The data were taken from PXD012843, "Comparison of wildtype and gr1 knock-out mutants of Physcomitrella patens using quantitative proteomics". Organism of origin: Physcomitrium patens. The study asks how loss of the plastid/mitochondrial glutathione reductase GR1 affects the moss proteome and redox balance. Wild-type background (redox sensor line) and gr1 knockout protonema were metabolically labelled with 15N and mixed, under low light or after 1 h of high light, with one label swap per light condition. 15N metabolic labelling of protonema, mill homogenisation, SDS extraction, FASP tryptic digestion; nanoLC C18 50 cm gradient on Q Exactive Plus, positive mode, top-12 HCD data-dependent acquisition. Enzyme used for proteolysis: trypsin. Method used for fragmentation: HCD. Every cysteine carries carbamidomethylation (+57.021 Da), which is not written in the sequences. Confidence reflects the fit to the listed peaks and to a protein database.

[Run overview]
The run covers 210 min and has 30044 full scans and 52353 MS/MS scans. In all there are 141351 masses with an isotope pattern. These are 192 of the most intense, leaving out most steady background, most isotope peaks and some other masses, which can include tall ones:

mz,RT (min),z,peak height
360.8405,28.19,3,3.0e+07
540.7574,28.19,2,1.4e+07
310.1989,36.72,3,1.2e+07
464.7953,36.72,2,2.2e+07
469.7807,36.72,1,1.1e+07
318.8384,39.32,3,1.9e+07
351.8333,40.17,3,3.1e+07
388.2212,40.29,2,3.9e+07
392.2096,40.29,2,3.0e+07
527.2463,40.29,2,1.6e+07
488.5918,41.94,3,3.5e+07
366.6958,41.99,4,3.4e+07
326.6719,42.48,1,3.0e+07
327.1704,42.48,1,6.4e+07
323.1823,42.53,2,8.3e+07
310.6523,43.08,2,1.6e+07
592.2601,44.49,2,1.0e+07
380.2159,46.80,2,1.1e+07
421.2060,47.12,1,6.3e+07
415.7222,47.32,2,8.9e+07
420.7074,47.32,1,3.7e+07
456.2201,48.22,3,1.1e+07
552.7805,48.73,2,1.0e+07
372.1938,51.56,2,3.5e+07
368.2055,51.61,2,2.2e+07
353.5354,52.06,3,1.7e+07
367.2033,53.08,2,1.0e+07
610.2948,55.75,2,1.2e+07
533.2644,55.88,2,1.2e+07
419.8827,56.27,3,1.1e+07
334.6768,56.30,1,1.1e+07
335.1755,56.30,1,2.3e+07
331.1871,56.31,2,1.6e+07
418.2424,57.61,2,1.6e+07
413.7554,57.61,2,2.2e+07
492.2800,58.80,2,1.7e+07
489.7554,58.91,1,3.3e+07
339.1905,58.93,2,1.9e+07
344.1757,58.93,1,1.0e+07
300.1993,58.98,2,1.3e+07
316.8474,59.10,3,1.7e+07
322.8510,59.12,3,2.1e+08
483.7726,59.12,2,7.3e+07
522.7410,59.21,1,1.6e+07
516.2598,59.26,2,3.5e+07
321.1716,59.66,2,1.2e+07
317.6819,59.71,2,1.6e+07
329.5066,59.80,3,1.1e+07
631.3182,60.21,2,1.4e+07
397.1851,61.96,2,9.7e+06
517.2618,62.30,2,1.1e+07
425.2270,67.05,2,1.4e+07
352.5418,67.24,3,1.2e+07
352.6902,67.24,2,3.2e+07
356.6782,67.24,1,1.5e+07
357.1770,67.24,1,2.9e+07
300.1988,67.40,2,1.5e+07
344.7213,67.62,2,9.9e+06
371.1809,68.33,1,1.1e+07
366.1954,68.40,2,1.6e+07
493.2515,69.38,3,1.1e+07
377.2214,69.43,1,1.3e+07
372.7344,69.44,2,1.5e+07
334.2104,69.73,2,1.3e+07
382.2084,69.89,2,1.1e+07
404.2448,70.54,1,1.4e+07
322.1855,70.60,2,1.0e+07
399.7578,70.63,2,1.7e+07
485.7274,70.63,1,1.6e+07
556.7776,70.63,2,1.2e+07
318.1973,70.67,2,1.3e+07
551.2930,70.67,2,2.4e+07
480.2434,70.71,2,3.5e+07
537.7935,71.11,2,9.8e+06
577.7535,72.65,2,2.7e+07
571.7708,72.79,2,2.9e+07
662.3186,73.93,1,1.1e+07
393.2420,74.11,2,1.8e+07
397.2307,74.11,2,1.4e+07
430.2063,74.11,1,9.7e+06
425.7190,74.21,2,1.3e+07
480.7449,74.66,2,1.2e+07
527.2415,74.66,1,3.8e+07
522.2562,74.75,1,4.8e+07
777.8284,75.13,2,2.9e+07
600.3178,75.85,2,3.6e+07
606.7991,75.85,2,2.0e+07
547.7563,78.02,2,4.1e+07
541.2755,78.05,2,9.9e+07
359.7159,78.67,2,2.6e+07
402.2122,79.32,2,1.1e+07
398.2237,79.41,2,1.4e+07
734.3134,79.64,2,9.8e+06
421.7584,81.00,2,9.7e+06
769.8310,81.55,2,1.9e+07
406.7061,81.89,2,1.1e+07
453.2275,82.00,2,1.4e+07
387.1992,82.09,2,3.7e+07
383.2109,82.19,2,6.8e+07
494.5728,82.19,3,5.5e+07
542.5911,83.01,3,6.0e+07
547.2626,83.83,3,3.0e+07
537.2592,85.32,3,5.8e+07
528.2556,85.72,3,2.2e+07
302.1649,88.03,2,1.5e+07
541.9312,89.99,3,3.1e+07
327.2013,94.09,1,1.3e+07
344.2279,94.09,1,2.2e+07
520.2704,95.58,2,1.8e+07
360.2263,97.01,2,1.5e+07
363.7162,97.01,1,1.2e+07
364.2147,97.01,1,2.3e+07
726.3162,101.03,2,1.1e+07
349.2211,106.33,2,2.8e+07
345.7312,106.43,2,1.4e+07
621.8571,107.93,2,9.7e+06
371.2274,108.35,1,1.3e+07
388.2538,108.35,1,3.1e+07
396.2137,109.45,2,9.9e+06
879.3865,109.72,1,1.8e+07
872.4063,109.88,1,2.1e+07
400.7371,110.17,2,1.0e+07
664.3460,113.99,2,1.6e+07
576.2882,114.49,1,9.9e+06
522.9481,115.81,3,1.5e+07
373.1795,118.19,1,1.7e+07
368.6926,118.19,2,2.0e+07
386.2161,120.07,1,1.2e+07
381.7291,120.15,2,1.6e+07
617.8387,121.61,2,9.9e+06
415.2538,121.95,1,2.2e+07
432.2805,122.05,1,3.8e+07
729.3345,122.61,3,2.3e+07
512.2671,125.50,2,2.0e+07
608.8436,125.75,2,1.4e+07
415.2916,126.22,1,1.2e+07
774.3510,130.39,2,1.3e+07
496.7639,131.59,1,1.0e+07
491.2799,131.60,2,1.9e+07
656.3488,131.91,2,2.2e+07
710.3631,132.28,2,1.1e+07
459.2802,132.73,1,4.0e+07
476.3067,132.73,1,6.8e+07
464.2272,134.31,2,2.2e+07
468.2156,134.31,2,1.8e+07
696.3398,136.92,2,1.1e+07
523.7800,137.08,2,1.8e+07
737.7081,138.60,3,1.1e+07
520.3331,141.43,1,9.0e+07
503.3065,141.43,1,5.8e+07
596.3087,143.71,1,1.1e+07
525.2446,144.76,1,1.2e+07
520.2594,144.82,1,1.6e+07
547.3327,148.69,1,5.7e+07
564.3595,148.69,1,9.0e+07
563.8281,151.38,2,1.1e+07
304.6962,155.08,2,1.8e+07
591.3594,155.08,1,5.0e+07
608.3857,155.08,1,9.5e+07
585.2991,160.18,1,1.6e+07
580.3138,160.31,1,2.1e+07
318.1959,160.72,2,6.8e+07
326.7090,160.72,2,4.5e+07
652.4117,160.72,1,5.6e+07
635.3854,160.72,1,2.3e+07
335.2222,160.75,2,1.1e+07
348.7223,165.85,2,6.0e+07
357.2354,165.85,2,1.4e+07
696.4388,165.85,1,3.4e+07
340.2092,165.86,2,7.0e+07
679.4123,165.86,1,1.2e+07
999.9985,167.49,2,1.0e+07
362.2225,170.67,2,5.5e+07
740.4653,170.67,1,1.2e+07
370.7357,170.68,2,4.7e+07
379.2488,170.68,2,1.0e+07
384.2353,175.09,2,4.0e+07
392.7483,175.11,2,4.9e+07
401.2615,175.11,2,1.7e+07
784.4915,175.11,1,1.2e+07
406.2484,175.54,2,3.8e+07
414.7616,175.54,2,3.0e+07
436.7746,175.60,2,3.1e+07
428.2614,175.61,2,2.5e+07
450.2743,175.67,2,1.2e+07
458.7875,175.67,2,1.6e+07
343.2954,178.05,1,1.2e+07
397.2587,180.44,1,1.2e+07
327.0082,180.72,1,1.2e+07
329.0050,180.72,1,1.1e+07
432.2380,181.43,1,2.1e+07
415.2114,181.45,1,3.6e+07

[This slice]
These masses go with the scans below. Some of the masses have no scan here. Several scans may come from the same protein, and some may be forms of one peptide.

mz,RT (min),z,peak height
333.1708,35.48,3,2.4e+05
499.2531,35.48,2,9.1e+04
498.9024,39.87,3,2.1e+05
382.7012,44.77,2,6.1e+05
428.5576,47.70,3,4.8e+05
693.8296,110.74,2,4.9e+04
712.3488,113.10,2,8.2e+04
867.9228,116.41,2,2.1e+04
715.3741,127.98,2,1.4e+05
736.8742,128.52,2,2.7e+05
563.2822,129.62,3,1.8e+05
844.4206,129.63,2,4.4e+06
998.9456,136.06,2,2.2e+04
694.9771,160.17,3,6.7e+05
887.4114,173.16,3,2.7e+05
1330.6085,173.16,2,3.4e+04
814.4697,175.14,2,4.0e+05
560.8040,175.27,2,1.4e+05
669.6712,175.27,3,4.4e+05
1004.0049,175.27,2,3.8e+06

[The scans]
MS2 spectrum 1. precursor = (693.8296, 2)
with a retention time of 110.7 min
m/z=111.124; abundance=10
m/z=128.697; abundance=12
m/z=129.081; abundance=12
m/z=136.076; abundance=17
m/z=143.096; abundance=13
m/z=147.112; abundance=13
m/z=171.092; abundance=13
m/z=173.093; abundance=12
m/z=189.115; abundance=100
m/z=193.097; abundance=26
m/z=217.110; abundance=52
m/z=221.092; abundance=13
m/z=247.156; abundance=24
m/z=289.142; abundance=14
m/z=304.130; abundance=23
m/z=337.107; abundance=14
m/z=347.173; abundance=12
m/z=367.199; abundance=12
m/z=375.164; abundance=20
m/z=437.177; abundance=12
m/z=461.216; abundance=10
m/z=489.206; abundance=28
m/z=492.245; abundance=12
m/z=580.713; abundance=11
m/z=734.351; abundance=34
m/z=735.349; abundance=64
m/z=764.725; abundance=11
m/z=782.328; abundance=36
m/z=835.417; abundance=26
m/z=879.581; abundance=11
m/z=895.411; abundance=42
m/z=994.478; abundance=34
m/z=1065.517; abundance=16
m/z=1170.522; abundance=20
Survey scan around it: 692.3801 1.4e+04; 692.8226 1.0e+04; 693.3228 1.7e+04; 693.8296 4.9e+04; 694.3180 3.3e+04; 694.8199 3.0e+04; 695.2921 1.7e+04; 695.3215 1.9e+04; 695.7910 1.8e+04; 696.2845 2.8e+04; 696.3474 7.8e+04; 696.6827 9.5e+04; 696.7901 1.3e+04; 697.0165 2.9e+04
Top candidate: GYTAVLDNADGYK
Estimated probability: 99%
Fragment annotation: 147.112 is y1 | 367.199 is y3 | 782.328 is y7 | 895.411 is y8 | 994.478 is y9 | 1065.517 is y10 | 221.092 is b2 | 492.245 is b5 | 304.130 is b3-H2O | 375.164 is b4-H2O | 193.097 is a2 | 136.076 is Y immonium

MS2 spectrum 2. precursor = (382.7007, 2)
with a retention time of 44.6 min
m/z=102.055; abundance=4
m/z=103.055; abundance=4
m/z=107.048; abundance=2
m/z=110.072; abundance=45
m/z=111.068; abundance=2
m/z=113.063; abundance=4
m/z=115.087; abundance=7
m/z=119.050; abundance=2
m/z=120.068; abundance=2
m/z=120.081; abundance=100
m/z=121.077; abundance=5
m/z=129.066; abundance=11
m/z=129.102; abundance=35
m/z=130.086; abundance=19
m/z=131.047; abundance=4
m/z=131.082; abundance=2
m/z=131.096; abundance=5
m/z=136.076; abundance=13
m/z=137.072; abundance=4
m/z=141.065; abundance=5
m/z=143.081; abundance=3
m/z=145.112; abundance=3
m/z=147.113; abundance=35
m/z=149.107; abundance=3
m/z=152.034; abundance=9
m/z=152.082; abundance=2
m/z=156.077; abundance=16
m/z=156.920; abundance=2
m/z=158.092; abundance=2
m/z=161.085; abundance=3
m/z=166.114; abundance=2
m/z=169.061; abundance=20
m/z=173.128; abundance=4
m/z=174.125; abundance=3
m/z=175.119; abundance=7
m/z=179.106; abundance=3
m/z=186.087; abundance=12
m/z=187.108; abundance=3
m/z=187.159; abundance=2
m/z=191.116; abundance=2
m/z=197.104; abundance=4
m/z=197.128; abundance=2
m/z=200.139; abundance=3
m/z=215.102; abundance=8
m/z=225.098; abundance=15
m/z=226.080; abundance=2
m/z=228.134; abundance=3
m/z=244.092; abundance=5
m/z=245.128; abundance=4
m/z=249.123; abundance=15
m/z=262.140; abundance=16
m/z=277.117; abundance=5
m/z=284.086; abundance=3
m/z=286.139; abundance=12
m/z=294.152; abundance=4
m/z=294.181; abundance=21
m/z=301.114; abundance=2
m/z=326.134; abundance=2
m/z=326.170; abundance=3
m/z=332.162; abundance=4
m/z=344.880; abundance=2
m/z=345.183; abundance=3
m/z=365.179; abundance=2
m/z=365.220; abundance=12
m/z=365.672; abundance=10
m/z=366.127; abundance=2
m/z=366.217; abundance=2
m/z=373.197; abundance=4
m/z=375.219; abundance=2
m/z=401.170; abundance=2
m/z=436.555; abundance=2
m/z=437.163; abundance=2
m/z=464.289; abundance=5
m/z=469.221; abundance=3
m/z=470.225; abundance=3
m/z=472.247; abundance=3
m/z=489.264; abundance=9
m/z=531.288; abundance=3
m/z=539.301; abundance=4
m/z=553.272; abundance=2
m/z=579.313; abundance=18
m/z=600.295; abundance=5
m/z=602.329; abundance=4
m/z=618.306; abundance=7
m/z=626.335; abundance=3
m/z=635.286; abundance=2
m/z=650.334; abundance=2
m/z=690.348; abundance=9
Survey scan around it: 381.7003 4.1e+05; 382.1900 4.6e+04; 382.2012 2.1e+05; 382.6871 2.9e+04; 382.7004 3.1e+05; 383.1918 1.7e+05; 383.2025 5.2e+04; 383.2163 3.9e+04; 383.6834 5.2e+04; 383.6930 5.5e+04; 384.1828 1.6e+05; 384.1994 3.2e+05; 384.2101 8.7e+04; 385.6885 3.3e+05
Top candidate: GQDVAFK
Estimated probability: 98%
Fragment annotation: 147.113 is y1 | 294.181 is y2 | 365.220 is y3 | 464.289 is y4 | 579.313 is y5 | 186.087 is b2 | 301.114 is b3 | 129.102 is y1-H2O | 130.086 is y1-NH3 | 690.348 is y6-NH3 | 345.183 is y6-H2O 2+ | 169.061 is b2-NH3 | 284.086 is b3-NH3 | 158.092 is a2 | 286.139 is DVA internal | 120.081 is F immonium

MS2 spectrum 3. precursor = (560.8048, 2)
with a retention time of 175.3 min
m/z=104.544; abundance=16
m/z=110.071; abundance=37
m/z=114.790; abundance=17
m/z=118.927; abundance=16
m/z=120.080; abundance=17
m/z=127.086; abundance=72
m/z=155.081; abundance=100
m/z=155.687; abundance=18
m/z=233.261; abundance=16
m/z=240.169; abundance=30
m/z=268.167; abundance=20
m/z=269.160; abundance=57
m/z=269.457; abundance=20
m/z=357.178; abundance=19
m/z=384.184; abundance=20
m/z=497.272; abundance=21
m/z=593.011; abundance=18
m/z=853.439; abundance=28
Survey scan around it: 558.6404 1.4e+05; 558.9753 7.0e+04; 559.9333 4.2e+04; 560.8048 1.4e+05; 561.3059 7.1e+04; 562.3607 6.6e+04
Top candidate: GPLENLLDHL
Estimated probability: 99%
Fragment annotation: 269.160 is y2 | 384.184 is y3 | 497.272 is y4 | 853.439 is y7 | 155.081 is b2 | 268.167 is b3 | 127.086 is a2 | 240.169 is a3 | 357.178 is LEN internal | 110.071 is H immonium

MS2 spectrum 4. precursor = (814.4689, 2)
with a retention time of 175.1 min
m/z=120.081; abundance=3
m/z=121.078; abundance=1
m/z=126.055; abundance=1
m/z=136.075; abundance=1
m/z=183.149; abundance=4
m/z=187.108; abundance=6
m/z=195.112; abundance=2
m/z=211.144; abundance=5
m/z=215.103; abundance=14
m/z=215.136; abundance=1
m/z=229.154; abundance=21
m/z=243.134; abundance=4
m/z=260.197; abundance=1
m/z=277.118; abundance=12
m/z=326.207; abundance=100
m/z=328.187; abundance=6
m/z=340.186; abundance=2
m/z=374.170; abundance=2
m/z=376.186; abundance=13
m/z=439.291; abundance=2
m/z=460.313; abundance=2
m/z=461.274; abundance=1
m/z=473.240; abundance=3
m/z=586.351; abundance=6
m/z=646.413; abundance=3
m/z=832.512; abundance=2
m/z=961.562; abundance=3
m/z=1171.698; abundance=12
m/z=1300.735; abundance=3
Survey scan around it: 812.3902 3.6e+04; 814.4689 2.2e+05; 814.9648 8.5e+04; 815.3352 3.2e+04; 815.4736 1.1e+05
Top candidate: DVIEPLESVSVSIIK
Estimated probability: 90%
Fragment annotation: 260.197 is y2 | 460.313 is y4 | 646.413 is y6 | 832.512 is y8 | 961.562 is y9 | 1171.698 is y11 | 586.351 is y11 2+ | 1300.735 is y12 | 215.103 is b2 | 328.187 is b3 | 187.108 is a2 | 340.186 is IEP internal

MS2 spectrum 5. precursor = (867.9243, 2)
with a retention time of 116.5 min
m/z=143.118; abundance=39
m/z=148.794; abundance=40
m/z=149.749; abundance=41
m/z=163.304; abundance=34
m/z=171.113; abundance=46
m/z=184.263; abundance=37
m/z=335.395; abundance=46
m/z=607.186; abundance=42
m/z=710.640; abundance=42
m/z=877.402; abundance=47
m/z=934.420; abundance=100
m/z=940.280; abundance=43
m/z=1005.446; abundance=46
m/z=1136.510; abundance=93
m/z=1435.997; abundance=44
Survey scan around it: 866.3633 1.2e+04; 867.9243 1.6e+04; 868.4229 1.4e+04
Top candidate: AVVSELMAGSAESQEAR
Estimated probability: 90%
Fragment annotation: 877.402 is y8 | 934.420 is y9 | 1005.446 is y10 | 1136.510 is y11 | 171.113 is b2 | 143.118 is a2

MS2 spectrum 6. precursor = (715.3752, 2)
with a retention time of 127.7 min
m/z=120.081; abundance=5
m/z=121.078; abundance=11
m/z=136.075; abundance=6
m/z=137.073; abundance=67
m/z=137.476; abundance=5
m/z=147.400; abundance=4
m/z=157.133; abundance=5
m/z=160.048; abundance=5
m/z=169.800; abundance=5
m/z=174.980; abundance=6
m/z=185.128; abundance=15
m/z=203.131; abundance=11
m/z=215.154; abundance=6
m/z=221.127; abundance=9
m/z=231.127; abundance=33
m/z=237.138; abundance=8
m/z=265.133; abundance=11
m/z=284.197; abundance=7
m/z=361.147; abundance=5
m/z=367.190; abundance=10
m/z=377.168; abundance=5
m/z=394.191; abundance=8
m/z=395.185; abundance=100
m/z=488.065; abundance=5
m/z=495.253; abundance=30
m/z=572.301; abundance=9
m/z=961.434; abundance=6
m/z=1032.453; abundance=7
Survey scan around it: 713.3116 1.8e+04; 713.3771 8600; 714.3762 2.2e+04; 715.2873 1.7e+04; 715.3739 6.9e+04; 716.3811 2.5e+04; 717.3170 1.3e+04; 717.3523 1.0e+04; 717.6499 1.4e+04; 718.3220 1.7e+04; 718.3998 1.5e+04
Top candidate: ALVLAMEEPAAEGK with an M+1 precursor
Estimated probability: 90%
Fragment annotation: 572.301 is y6 | 961.434 is y9 | 1032.453 is y10 | 185.128 is b2 | 284.197 is b3 | 157.133 is a2

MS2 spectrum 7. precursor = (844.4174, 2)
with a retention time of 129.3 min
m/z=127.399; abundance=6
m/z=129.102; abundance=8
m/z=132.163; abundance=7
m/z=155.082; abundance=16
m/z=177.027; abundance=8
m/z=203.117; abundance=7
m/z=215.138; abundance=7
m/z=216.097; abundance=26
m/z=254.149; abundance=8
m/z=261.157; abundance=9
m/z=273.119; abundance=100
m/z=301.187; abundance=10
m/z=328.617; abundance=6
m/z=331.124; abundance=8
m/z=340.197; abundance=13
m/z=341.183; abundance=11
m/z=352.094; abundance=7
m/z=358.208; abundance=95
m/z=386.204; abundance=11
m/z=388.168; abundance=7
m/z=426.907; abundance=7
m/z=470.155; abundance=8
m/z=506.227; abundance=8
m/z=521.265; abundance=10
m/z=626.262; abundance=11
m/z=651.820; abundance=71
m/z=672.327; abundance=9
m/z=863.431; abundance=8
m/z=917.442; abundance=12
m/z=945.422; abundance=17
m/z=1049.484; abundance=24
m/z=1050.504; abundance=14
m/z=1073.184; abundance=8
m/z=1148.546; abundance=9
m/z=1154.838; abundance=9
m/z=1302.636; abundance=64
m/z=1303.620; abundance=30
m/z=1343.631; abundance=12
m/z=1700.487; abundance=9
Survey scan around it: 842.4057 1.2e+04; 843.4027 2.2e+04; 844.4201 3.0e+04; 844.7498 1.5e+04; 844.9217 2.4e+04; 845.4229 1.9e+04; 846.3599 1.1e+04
Top candidate: TNGLPGVGEGGDLYPGGK
Estimated probability: 99%
Fragment annotation: 261.157 is y3 | 358.208 is y4 | 521.265 is y5 | 863.431 is y9 | 1049.484 is y11 | 1148.546 is y12 | 1302.636 is y14 | 651.820 is y14 2+ | 216.097 is b2 | 273.119 is b3 | 386.204 is b4 | 129.102 is y1-H2O | 340.197 is y4-H2O | 341.183 is y4-NH3 | 155.082 is PG internal | 254.149 is PGV internal

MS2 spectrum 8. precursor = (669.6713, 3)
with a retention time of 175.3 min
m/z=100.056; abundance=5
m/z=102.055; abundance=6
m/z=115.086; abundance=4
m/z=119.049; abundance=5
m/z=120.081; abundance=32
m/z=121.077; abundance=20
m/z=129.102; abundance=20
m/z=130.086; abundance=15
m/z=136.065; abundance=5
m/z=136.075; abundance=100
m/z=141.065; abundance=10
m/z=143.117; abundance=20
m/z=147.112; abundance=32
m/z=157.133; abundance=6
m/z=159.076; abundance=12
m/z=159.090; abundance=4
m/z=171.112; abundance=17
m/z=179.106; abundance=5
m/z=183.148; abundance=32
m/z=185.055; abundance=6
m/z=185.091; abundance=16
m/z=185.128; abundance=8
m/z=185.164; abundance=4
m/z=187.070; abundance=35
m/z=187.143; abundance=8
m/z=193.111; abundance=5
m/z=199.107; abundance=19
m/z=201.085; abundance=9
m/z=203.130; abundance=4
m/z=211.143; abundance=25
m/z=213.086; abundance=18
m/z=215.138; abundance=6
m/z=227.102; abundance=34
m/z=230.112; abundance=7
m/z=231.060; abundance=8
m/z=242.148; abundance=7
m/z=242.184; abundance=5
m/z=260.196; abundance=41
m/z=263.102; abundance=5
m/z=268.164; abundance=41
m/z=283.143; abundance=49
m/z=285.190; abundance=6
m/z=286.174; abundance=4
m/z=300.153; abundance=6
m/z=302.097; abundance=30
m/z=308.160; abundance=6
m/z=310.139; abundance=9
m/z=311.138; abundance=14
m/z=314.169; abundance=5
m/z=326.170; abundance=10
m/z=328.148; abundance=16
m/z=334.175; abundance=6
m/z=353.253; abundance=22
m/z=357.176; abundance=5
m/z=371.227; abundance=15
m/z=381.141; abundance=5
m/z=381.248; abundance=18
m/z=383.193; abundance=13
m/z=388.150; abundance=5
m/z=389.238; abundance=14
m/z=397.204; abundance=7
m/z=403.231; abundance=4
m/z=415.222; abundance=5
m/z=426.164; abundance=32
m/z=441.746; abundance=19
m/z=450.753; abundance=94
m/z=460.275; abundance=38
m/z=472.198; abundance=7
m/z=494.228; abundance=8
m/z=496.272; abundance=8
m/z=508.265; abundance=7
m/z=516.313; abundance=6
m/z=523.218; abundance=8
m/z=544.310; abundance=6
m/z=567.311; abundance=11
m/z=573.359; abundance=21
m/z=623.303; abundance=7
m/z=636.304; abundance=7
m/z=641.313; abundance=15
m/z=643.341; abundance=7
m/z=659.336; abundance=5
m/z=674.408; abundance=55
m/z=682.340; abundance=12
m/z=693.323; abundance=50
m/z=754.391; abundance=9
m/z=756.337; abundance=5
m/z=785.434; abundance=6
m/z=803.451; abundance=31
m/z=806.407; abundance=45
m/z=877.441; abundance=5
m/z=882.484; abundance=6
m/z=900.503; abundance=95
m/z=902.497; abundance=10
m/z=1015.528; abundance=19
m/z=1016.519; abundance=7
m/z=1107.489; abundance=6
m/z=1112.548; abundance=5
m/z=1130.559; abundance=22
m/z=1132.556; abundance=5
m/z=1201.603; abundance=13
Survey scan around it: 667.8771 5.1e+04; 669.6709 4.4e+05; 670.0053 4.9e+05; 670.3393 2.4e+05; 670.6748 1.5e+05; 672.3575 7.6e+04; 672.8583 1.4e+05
Top candidate: YFDPLGLADDPETLAELK
Estimated probability: 99%
Fragment annotation: 147.112 is y1 | 260.196 is y2 | 389.238 is y3 | 460.275 is y4 | 573.359 is y5 | 674.408 is y6 | 803.451 is y7 | 900.503 is y8 | 450.753 is y8 2+ | 1015.528 is y9 | 508.265 is y9 2+ | 1130.559 is y10 | 1201.603 is y11 | 311.138 is b2 | 426.164 is b3 | 523.218 is b4 | 636.304 is b5 | 693.323 is b6 | 806.407 is b7 | 877.441 is b8 | 1107.489 is b10 | 129.102 is y1-H2O | 130.086 is y1-NH3 | 242.184 is y2-H2O | 371.227 is y3-H2O | 785.434 is y7-H2O | 882.484 is y8-H2O | 441.746 is y8-H2O 2+ | 1112.548 is y10-H2O | 283.143 is a2 | 143.117 is LG-CO internal | 157.133 is LA-CO internal | 159.076 is AD-CO internal | 171.112 is LG internal | 183.148 is PL-CO internal | 185.091 is DP-CO internal | 185.128 is LA internal | 187.070 is AD internal | 187.143 is TL-CO internal | 199.107 is PE-CO internal | 201.085 is AE internal | 211.143 is PL internal | 213.086 is DP internal | 215.138 is TL internal | 227.102 is PE internal | 231.060 is DD internal | 242.148 is GLA internal | 263.102 is FD internal | 268.164 is PLG internal | 286.174 is TLA internal | 300.153 is LAD internal | 302.097 is ADD internal | 310.139 is PET-H2O internal | 314.169 is LAE internal | 326.170 is DPL internal | 328.148 is PET internal | 357.176 is GLAD internal | 381.248 is PLGL internal | 383.193 is DPLG internal | 567.311 is PLGLAD internal | 641.313 is PETLAE internal | 102.055 is E immonium | 120.081 is F immonium | 136.075 is Y immonium

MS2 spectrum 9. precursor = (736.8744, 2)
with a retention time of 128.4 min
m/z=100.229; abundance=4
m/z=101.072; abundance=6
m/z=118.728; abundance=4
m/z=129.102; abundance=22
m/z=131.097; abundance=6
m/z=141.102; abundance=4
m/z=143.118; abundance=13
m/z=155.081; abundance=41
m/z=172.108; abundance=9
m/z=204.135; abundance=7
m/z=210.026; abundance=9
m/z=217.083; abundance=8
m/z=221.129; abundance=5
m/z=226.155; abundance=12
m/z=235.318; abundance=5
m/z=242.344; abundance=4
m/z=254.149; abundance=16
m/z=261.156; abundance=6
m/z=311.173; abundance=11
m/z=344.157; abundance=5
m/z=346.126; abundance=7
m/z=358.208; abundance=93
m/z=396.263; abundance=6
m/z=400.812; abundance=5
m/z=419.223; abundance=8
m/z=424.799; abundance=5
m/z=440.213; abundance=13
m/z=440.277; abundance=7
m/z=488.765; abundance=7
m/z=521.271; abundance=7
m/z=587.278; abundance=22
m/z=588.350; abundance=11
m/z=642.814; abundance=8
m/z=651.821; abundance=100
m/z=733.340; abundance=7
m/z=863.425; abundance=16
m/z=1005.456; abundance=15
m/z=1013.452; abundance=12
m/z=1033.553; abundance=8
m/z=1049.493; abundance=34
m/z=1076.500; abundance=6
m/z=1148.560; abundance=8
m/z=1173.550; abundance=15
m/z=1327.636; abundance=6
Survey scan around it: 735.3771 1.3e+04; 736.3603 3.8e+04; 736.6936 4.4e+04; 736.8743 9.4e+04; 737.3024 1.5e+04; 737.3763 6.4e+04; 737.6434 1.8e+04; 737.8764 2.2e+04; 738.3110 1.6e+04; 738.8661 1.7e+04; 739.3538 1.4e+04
Against scan 7, this peptide measures about 215.09 Da lighter. The peaks in common include scan 7's y3, y4, y5, y9, y11, y12 and y14 2+.
Top candidate: GLPGVGEGGDLYPGGK
Estimated probability: 99%
Fragment annotation: 204.135 is y2 | 261.156 is y3 | 358.208 is y4 | 521.271 is y5 | 863.425 is y9 | 1049.493 is y11 | 1148.560 is y12 | 651.821 is y14 2+ | 129.102 is y1-H2O | 642.814 is y14-H2O 2+ | 143.118 is a2 | 155.081 is PG internal | 254.149 is PGV internal | 311.173 is PGVG internal | 440.213 is PGVGE internal

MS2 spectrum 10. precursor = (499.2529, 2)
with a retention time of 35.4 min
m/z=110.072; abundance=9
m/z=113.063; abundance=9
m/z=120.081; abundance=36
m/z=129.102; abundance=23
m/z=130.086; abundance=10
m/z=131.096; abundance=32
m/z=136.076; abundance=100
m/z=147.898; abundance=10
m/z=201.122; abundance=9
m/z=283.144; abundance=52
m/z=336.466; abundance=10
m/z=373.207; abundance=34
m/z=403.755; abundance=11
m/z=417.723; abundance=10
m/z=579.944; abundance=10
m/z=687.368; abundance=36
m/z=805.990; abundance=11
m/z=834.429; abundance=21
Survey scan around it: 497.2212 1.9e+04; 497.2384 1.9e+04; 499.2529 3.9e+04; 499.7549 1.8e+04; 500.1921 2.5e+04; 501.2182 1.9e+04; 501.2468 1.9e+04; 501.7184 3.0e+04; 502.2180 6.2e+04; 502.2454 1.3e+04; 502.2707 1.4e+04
Top candidate: YFGEKPEK
Estimated probability: 90%
Fragment annotation: 373.207 is y3 | 687.368 is y6 | 834.429 is y7 | 417.723 is y7 2+ | 129.102 is y1-H2O | 130.086 is y1-NH3 | 283.144 is a2 | 120.081 is F immonium | 136.076 is Y immonium

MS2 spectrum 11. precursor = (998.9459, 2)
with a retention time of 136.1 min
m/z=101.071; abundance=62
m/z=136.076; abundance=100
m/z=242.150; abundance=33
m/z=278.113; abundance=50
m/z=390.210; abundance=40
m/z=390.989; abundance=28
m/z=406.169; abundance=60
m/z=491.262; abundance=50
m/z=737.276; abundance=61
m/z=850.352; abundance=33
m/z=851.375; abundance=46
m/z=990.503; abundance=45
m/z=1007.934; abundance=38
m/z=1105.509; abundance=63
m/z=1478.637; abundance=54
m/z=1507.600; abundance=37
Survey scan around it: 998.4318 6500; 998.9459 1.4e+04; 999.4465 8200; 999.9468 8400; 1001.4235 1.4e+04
Top candidate: YNQLDEEDLQEETGWK
Estimated probability: 90%
Fragment annotation: 390.210 is y3 | 491.262 is y4 | 990.503 is y8 | 1105.509 is y9 | 1478.637 is y12 | 278.113 is b2 | 406.169 is b3 | 851.375 is y14-H2O 2+ | 242.150 is QL internal | 101.071 is Q immonium | 136.076 is Y immonium

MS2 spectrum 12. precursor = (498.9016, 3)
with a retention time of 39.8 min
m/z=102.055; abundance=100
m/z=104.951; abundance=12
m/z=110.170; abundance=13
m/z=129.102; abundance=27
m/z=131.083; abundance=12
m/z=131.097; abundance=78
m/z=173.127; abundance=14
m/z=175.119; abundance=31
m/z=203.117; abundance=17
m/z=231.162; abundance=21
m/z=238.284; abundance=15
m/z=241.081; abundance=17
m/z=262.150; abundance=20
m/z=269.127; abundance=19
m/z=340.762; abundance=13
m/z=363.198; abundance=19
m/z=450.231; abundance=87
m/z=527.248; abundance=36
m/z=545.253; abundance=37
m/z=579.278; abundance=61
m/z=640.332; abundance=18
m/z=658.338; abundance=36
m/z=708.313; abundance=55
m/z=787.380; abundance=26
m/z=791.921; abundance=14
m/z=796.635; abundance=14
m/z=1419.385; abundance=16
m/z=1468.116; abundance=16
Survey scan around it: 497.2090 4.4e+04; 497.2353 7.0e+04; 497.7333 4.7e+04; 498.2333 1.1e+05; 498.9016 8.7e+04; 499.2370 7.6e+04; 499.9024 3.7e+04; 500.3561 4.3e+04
Top candidate: KEEASLEEESTSR
Estimated probability: 99%
Fragment annotation: 175.119 is y1 | 262.150 is y2 | 363.198 is y3 | 450.231 is y4 | 579.278 is y5 | 708.313 is y6 | 545.253 is b5 | 658.338 is b6 | 787.380 is b7 | 527.248 is b5-H2O | 640.332 is b6-H2O | 102.055 is E immonium

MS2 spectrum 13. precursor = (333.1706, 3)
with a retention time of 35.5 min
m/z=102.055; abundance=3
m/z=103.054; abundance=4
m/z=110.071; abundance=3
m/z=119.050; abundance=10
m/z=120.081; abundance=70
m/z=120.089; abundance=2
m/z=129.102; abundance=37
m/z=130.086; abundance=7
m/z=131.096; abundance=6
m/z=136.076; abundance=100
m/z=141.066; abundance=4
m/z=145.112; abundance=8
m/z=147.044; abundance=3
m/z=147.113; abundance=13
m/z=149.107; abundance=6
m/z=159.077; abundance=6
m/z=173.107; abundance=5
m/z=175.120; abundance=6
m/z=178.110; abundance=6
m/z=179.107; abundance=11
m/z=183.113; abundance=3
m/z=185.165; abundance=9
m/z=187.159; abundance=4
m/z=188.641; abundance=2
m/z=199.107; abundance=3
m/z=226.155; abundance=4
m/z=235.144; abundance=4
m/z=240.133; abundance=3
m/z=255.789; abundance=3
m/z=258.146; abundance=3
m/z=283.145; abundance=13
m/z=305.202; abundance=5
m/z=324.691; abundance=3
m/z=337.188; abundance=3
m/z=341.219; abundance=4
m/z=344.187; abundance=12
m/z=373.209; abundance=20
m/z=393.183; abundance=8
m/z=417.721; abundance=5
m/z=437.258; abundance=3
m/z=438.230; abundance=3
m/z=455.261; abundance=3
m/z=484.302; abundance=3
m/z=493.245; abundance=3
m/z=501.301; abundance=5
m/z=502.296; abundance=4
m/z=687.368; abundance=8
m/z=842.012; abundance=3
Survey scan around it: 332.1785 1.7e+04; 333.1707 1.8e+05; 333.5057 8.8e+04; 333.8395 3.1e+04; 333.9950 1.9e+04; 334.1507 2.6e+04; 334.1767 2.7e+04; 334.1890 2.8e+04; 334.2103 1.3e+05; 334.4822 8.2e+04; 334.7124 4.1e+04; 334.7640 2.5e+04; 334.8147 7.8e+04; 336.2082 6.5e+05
Same neutral mass as scan 10, at another charge and at about the same time. Recurring here: scan 10's y3, y6 and y7 2+.
Top candidate: YFGEKPEK
Estimated probability: 98%
Fragment annotation: 147.113 is y1 | 373.209 is y3 | 501.301 is y4 | 687.368 is y6 | 344.187 is y6 2+ | 417.721 is y7 2+ | 129.102 is y1-H2O | 130.086 is y1-NH3 | 258.146 is y2-H2O | 283.145 is a2 | 226.155 is KP internal | 102.055 is E immonium | 120.081 is F immonium | 136.076 is Y immonium

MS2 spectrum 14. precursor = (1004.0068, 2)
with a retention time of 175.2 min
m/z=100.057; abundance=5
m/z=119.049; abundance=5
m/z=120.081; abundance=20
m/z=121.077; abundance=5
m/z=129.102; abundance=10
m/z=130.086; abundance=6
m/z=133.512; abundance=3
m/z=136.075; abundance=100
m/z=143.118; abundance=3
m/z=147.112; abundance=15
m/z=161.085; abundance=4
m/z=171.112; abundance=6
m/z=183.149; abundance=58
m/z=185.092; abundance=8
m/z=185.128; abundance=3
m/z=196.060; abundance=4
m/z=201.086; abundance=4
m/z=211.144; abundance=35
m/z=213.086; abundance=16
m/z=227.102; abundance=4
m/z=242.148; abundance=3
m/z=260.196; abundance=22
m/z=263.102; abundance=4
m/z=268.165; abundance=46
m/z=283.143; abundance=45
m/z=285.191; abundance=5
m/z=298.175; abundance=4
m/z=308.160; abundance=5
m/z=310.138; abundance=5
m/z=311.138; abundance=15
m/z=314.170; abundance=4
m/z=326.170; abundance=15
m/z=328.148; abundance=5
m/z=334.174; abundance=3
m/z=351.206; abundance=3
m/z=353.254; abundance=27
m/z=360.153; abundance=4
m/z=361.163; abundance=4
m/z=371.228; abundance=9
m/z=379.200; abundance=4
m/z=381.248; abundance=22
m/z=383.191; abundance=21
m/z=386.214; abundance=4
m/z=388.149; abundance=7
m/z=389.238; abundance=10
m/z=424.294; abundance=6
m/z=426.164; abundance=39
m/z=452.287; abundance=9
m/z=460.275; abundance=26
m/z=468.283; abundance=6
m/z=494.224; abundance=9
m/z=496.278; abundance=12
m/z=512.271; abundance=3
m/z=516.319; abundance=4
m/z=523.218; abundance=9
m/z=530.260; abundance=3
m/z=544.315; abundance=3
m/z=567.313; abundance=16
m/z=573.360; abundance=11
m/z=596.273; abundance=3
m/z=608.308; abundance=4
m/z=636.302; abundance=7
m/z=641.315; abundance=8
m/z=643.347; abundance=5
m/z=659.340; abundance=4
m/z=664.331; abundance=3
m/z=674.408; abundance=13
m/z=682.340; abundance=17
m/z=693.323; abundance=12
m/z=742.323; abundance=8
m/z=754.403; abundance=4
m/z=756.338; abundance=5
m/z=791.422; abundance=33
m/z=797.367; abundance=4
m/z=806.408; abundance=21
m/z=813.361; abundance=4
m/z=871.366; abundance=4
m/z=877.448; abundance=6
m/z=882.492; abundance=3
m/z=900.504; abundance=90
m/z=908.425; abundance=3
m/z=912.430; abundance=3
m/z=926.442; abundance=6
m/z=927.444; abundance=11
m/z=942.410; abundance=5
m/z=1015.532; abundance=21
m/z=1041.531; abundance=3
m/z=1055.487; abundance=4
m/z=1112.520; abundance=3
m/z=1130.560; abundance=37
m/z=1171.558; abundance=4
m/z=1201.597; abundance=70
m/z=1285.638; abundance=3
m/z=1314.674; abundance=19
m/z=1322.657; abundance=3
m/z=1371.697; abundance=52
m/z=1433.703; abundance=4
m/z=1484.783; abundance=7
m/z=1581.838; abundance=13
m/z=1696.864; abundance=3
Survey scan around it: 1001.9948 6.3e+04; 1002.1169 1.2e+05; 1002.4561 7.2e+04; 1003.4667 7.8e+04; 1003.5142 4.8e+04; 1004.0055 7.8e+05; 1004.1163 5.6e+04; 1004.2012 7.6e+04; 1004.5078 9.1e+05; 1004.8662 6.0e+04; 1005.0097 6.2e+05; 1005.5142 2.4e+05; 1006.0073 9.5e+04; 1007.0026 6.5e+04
The same neutral mass as scan 8, at another charge and at about the same time. The peaks in common include that scan's y3, y4, y5, y6, y8, y9, y10 and y11.
Top candidate: YFDPLGLADDPETLAELK
Estimated probability: 99%
Fragment annotation: 147.112 is y1 | 260.196 is y2 | 389.238 is y3 | 460.275 is y4 | 573.360 is y5 | 674.408 is y6 | 900.504 is y8 | 1015.532 is y9 | 1130.560 is y10 | 1201.597 is y11 | 1314.674 is y12 | 1371.697 is y13 | 1484.783 is y14 | 1581.838 is y15 | 791.422 is y15 2+ | 1696.864 is y16 | 311.138 is b2 | 426.164 is b3 | 523.218 is b4 | 636.302 is b5 | 693.323 is b6 | 806.408 is b7 | 877.448 is b8 | 129.102 is y1-H2O | 130.086 is y1-NH3 | 371.228 is y3-H2O | 882.492 is y8-H2O | 283.143 is a2 | 608.308 is a5 | 143.118 is LG-CO internal | 171.112 is LG internal | 183.149 is PL-CO internal | 185.092 is DP-CO internal | 185.128 is LA internal | 201.086 is AE internal | 211.144 is PL internal | 213.086 is DP internal | 227.102 is PE internal | 242.148 is GLA internal | 263.102 is FD internal | 268.165 is PLG internal | 310.138 is PET-H2O internal | 314.170 is LAE internal | 326.170 is DPL internal | 328.148 is PET internal | 360.153 is FDP internal | 381.248 is PLGL internal | 383.191 is DPLG internal | 452.287 is PLGLA internal | 512.271 is PETLA internal | 567.313 is PLGLAD internal | 641.315 is PETLAE internal | 120.081 is F immonium | 136.075 is Y immonium

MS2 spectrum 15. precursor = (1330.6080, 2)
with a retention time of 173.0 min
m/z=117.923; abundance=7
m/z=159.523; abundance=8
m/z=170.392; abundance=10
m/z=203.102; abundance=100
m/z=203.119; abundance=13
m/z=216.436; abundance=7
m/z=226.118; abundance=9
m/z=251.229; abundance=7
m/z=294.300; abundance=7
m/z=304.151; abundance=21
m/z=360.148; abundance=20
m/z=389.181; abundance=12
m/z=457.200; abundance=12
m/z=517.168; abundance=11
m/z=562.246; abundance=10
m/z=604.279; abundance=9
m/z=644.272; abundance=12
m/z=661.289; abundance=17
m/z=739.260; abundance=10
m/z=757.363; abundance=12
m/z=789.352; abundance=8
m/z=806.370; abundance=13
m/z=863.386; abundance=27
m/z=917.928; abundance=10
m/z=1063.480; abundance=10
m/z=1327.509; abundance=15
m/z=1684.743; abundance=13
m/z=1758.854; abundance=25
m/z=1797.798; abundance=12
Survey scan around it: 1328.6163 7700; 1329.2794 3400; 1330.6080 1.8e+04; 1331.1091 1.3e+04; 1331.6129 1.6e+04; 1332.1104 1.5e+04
Top candidate: SSSGSM[Oxidation]WYGPDRPLFLGPFSGNTPS
Estimated probability: 90%
Fragment annotation: 203.102 is y2 | 304.151 is y3 | 562.246 is y6 | 806.370 is y8 | 863.386 is y9 | 1758.854 is y17 | 739.260 is b7 | 1684.743 is b15 | 1797.798 is b16 | 457.200 is y5-H2O | 789.352 is y8-NH3 | 360.148 is SGNT internal | 389.181 is GPFS internal

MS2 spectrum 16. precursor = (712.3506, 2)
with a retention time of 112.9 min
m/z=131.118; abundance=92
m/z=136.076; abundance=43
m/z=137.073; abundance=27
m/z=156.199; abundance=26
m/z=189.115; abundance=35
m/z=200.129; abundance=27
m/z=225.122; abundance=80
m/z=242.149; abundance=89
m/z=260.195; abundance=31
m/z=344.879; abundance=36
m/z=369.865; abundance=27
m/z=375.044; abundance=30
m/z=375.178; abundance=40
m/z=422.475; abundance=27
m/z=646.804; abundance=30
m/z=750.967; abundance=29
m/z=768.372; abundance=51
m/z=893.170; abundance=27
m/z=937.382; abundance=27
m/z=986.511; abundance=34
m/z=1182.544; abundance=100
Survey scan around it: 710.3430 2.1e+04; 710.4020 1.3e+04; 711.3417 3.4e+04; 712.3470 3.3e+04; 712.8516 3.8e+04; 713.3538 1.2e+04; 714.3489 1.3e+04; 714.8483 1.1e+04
Top candidate: no confident match

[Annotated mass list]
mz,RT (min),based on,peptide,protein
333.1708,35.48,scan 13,YFGEKPEK,Uncharacterized protein (A9TKY9)
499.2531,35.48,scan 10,YFGEKPEK,Uncharacterized protein (A9TKY9)
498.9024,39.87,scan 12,KEEASLEEESTSR,Uncharacterized protein (A9TKY9)
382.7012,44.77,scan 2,GQDVAFK,PsbP C-terminal domain-containing protein (A0A2K1L1B1)
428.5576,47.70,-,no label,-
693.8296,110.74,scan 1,GYTAVLDNADGYK,PsbP C-terminal domain-containing protein (A0A2K1L1B1)
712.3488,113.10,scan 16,no label,-
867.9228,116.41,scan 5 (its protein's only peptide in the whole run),AVVSELMAGSAESQEAR,MI domain-containing protein (A0A2K1IAX4) (rests on one peptide)
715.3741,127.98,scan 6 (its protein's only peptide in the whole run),ALVLAMEEPAAEGK with an M+1 precursor,MI domain-containing protein (A0A2K1IAX4) (rests on one peptide)
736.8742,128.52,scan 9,GLPGVGEGGDLYPGGK,"Chlorophyll a-b binding protein, chloroplastic (A0A2K1IZ77)"
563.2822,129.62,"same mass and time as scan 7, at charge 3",TNGLPGVGEGGDLYPGGK,"Chlorophyll a-b binding protein, chloroplastic (A0A2K1IZ77)"
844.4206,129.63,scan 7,TNGLPGVGEGGDLYPGGK,"Chlorophyll a-b binding protein, chloroplastic (A0A2K1IZ77)"
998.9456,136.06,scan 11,YNQLDEEDLQEETGWK,Transmembrane 9 superfamily member (A0A2K1IFX9)
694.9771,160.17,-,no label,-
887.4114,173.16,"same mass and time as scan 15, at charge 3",SSSGSM[Oxidation]WYGPDRPLFLGPFSGNTPS,"Chlorophyll a-b binding protein, chloroplastic (A0A2K1IZ77)"
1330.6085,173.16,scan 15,SSSGSM[Oxidation]WYGPDRPLFLGPFSGNTPS,"Chlorophyll a-b binding protein, chloroplastic (A0A2K1IZ77)"
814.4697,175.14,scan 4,DVIEPLESVSVSIIK,PsbP C-terminal domain-containing protein (A0A2K1L1B1)
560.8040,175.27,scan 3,GPLENLLDHL,"Chlorophyll a-b binding protein, chloroplastic (A0A2K1IZ77)"
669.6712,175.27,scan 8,YFDPLGLADDPETLAELK,"Chlorophyll a-b binding protein, chloroplastic (A0A2K1IZ77)"
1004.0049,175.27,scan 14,YFDPLGLADDPETLAELK,"Chlorophyll a-b binding protein, chloroplastic (A0A2K1IZ77)"

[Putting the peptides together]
- Scans 1, 2 and 4: 3 peptides of PsbP C-terminal domain-containing protein (LOC112274966, A0A2K1L1B1). These scans cover residues 94-106 and 120-141 of its 244 residues.
- Scans 3, 7, 8, 9, 14 and 15: 5 peptides of Chlorophyll a-b binding protein, chloroplastic (LOC112296073, A0A2K1IZ77). These scans cover residues 84-108, 218-253 and 280-289 of its 308 residues.
- Scans 5 and 6: 2 peptides of MI domain-containing protein (LOC112278360, A0A2K1IAX4). These scans cover residues 336-349 and 413-429 of its 722 residues.
- Scans 10, 12 and 13: 2 peptides of Uncharacterized protein (LOC112291540, A9TKY9). These scans cover residues 336-343 and 675-687 of its 860 residues.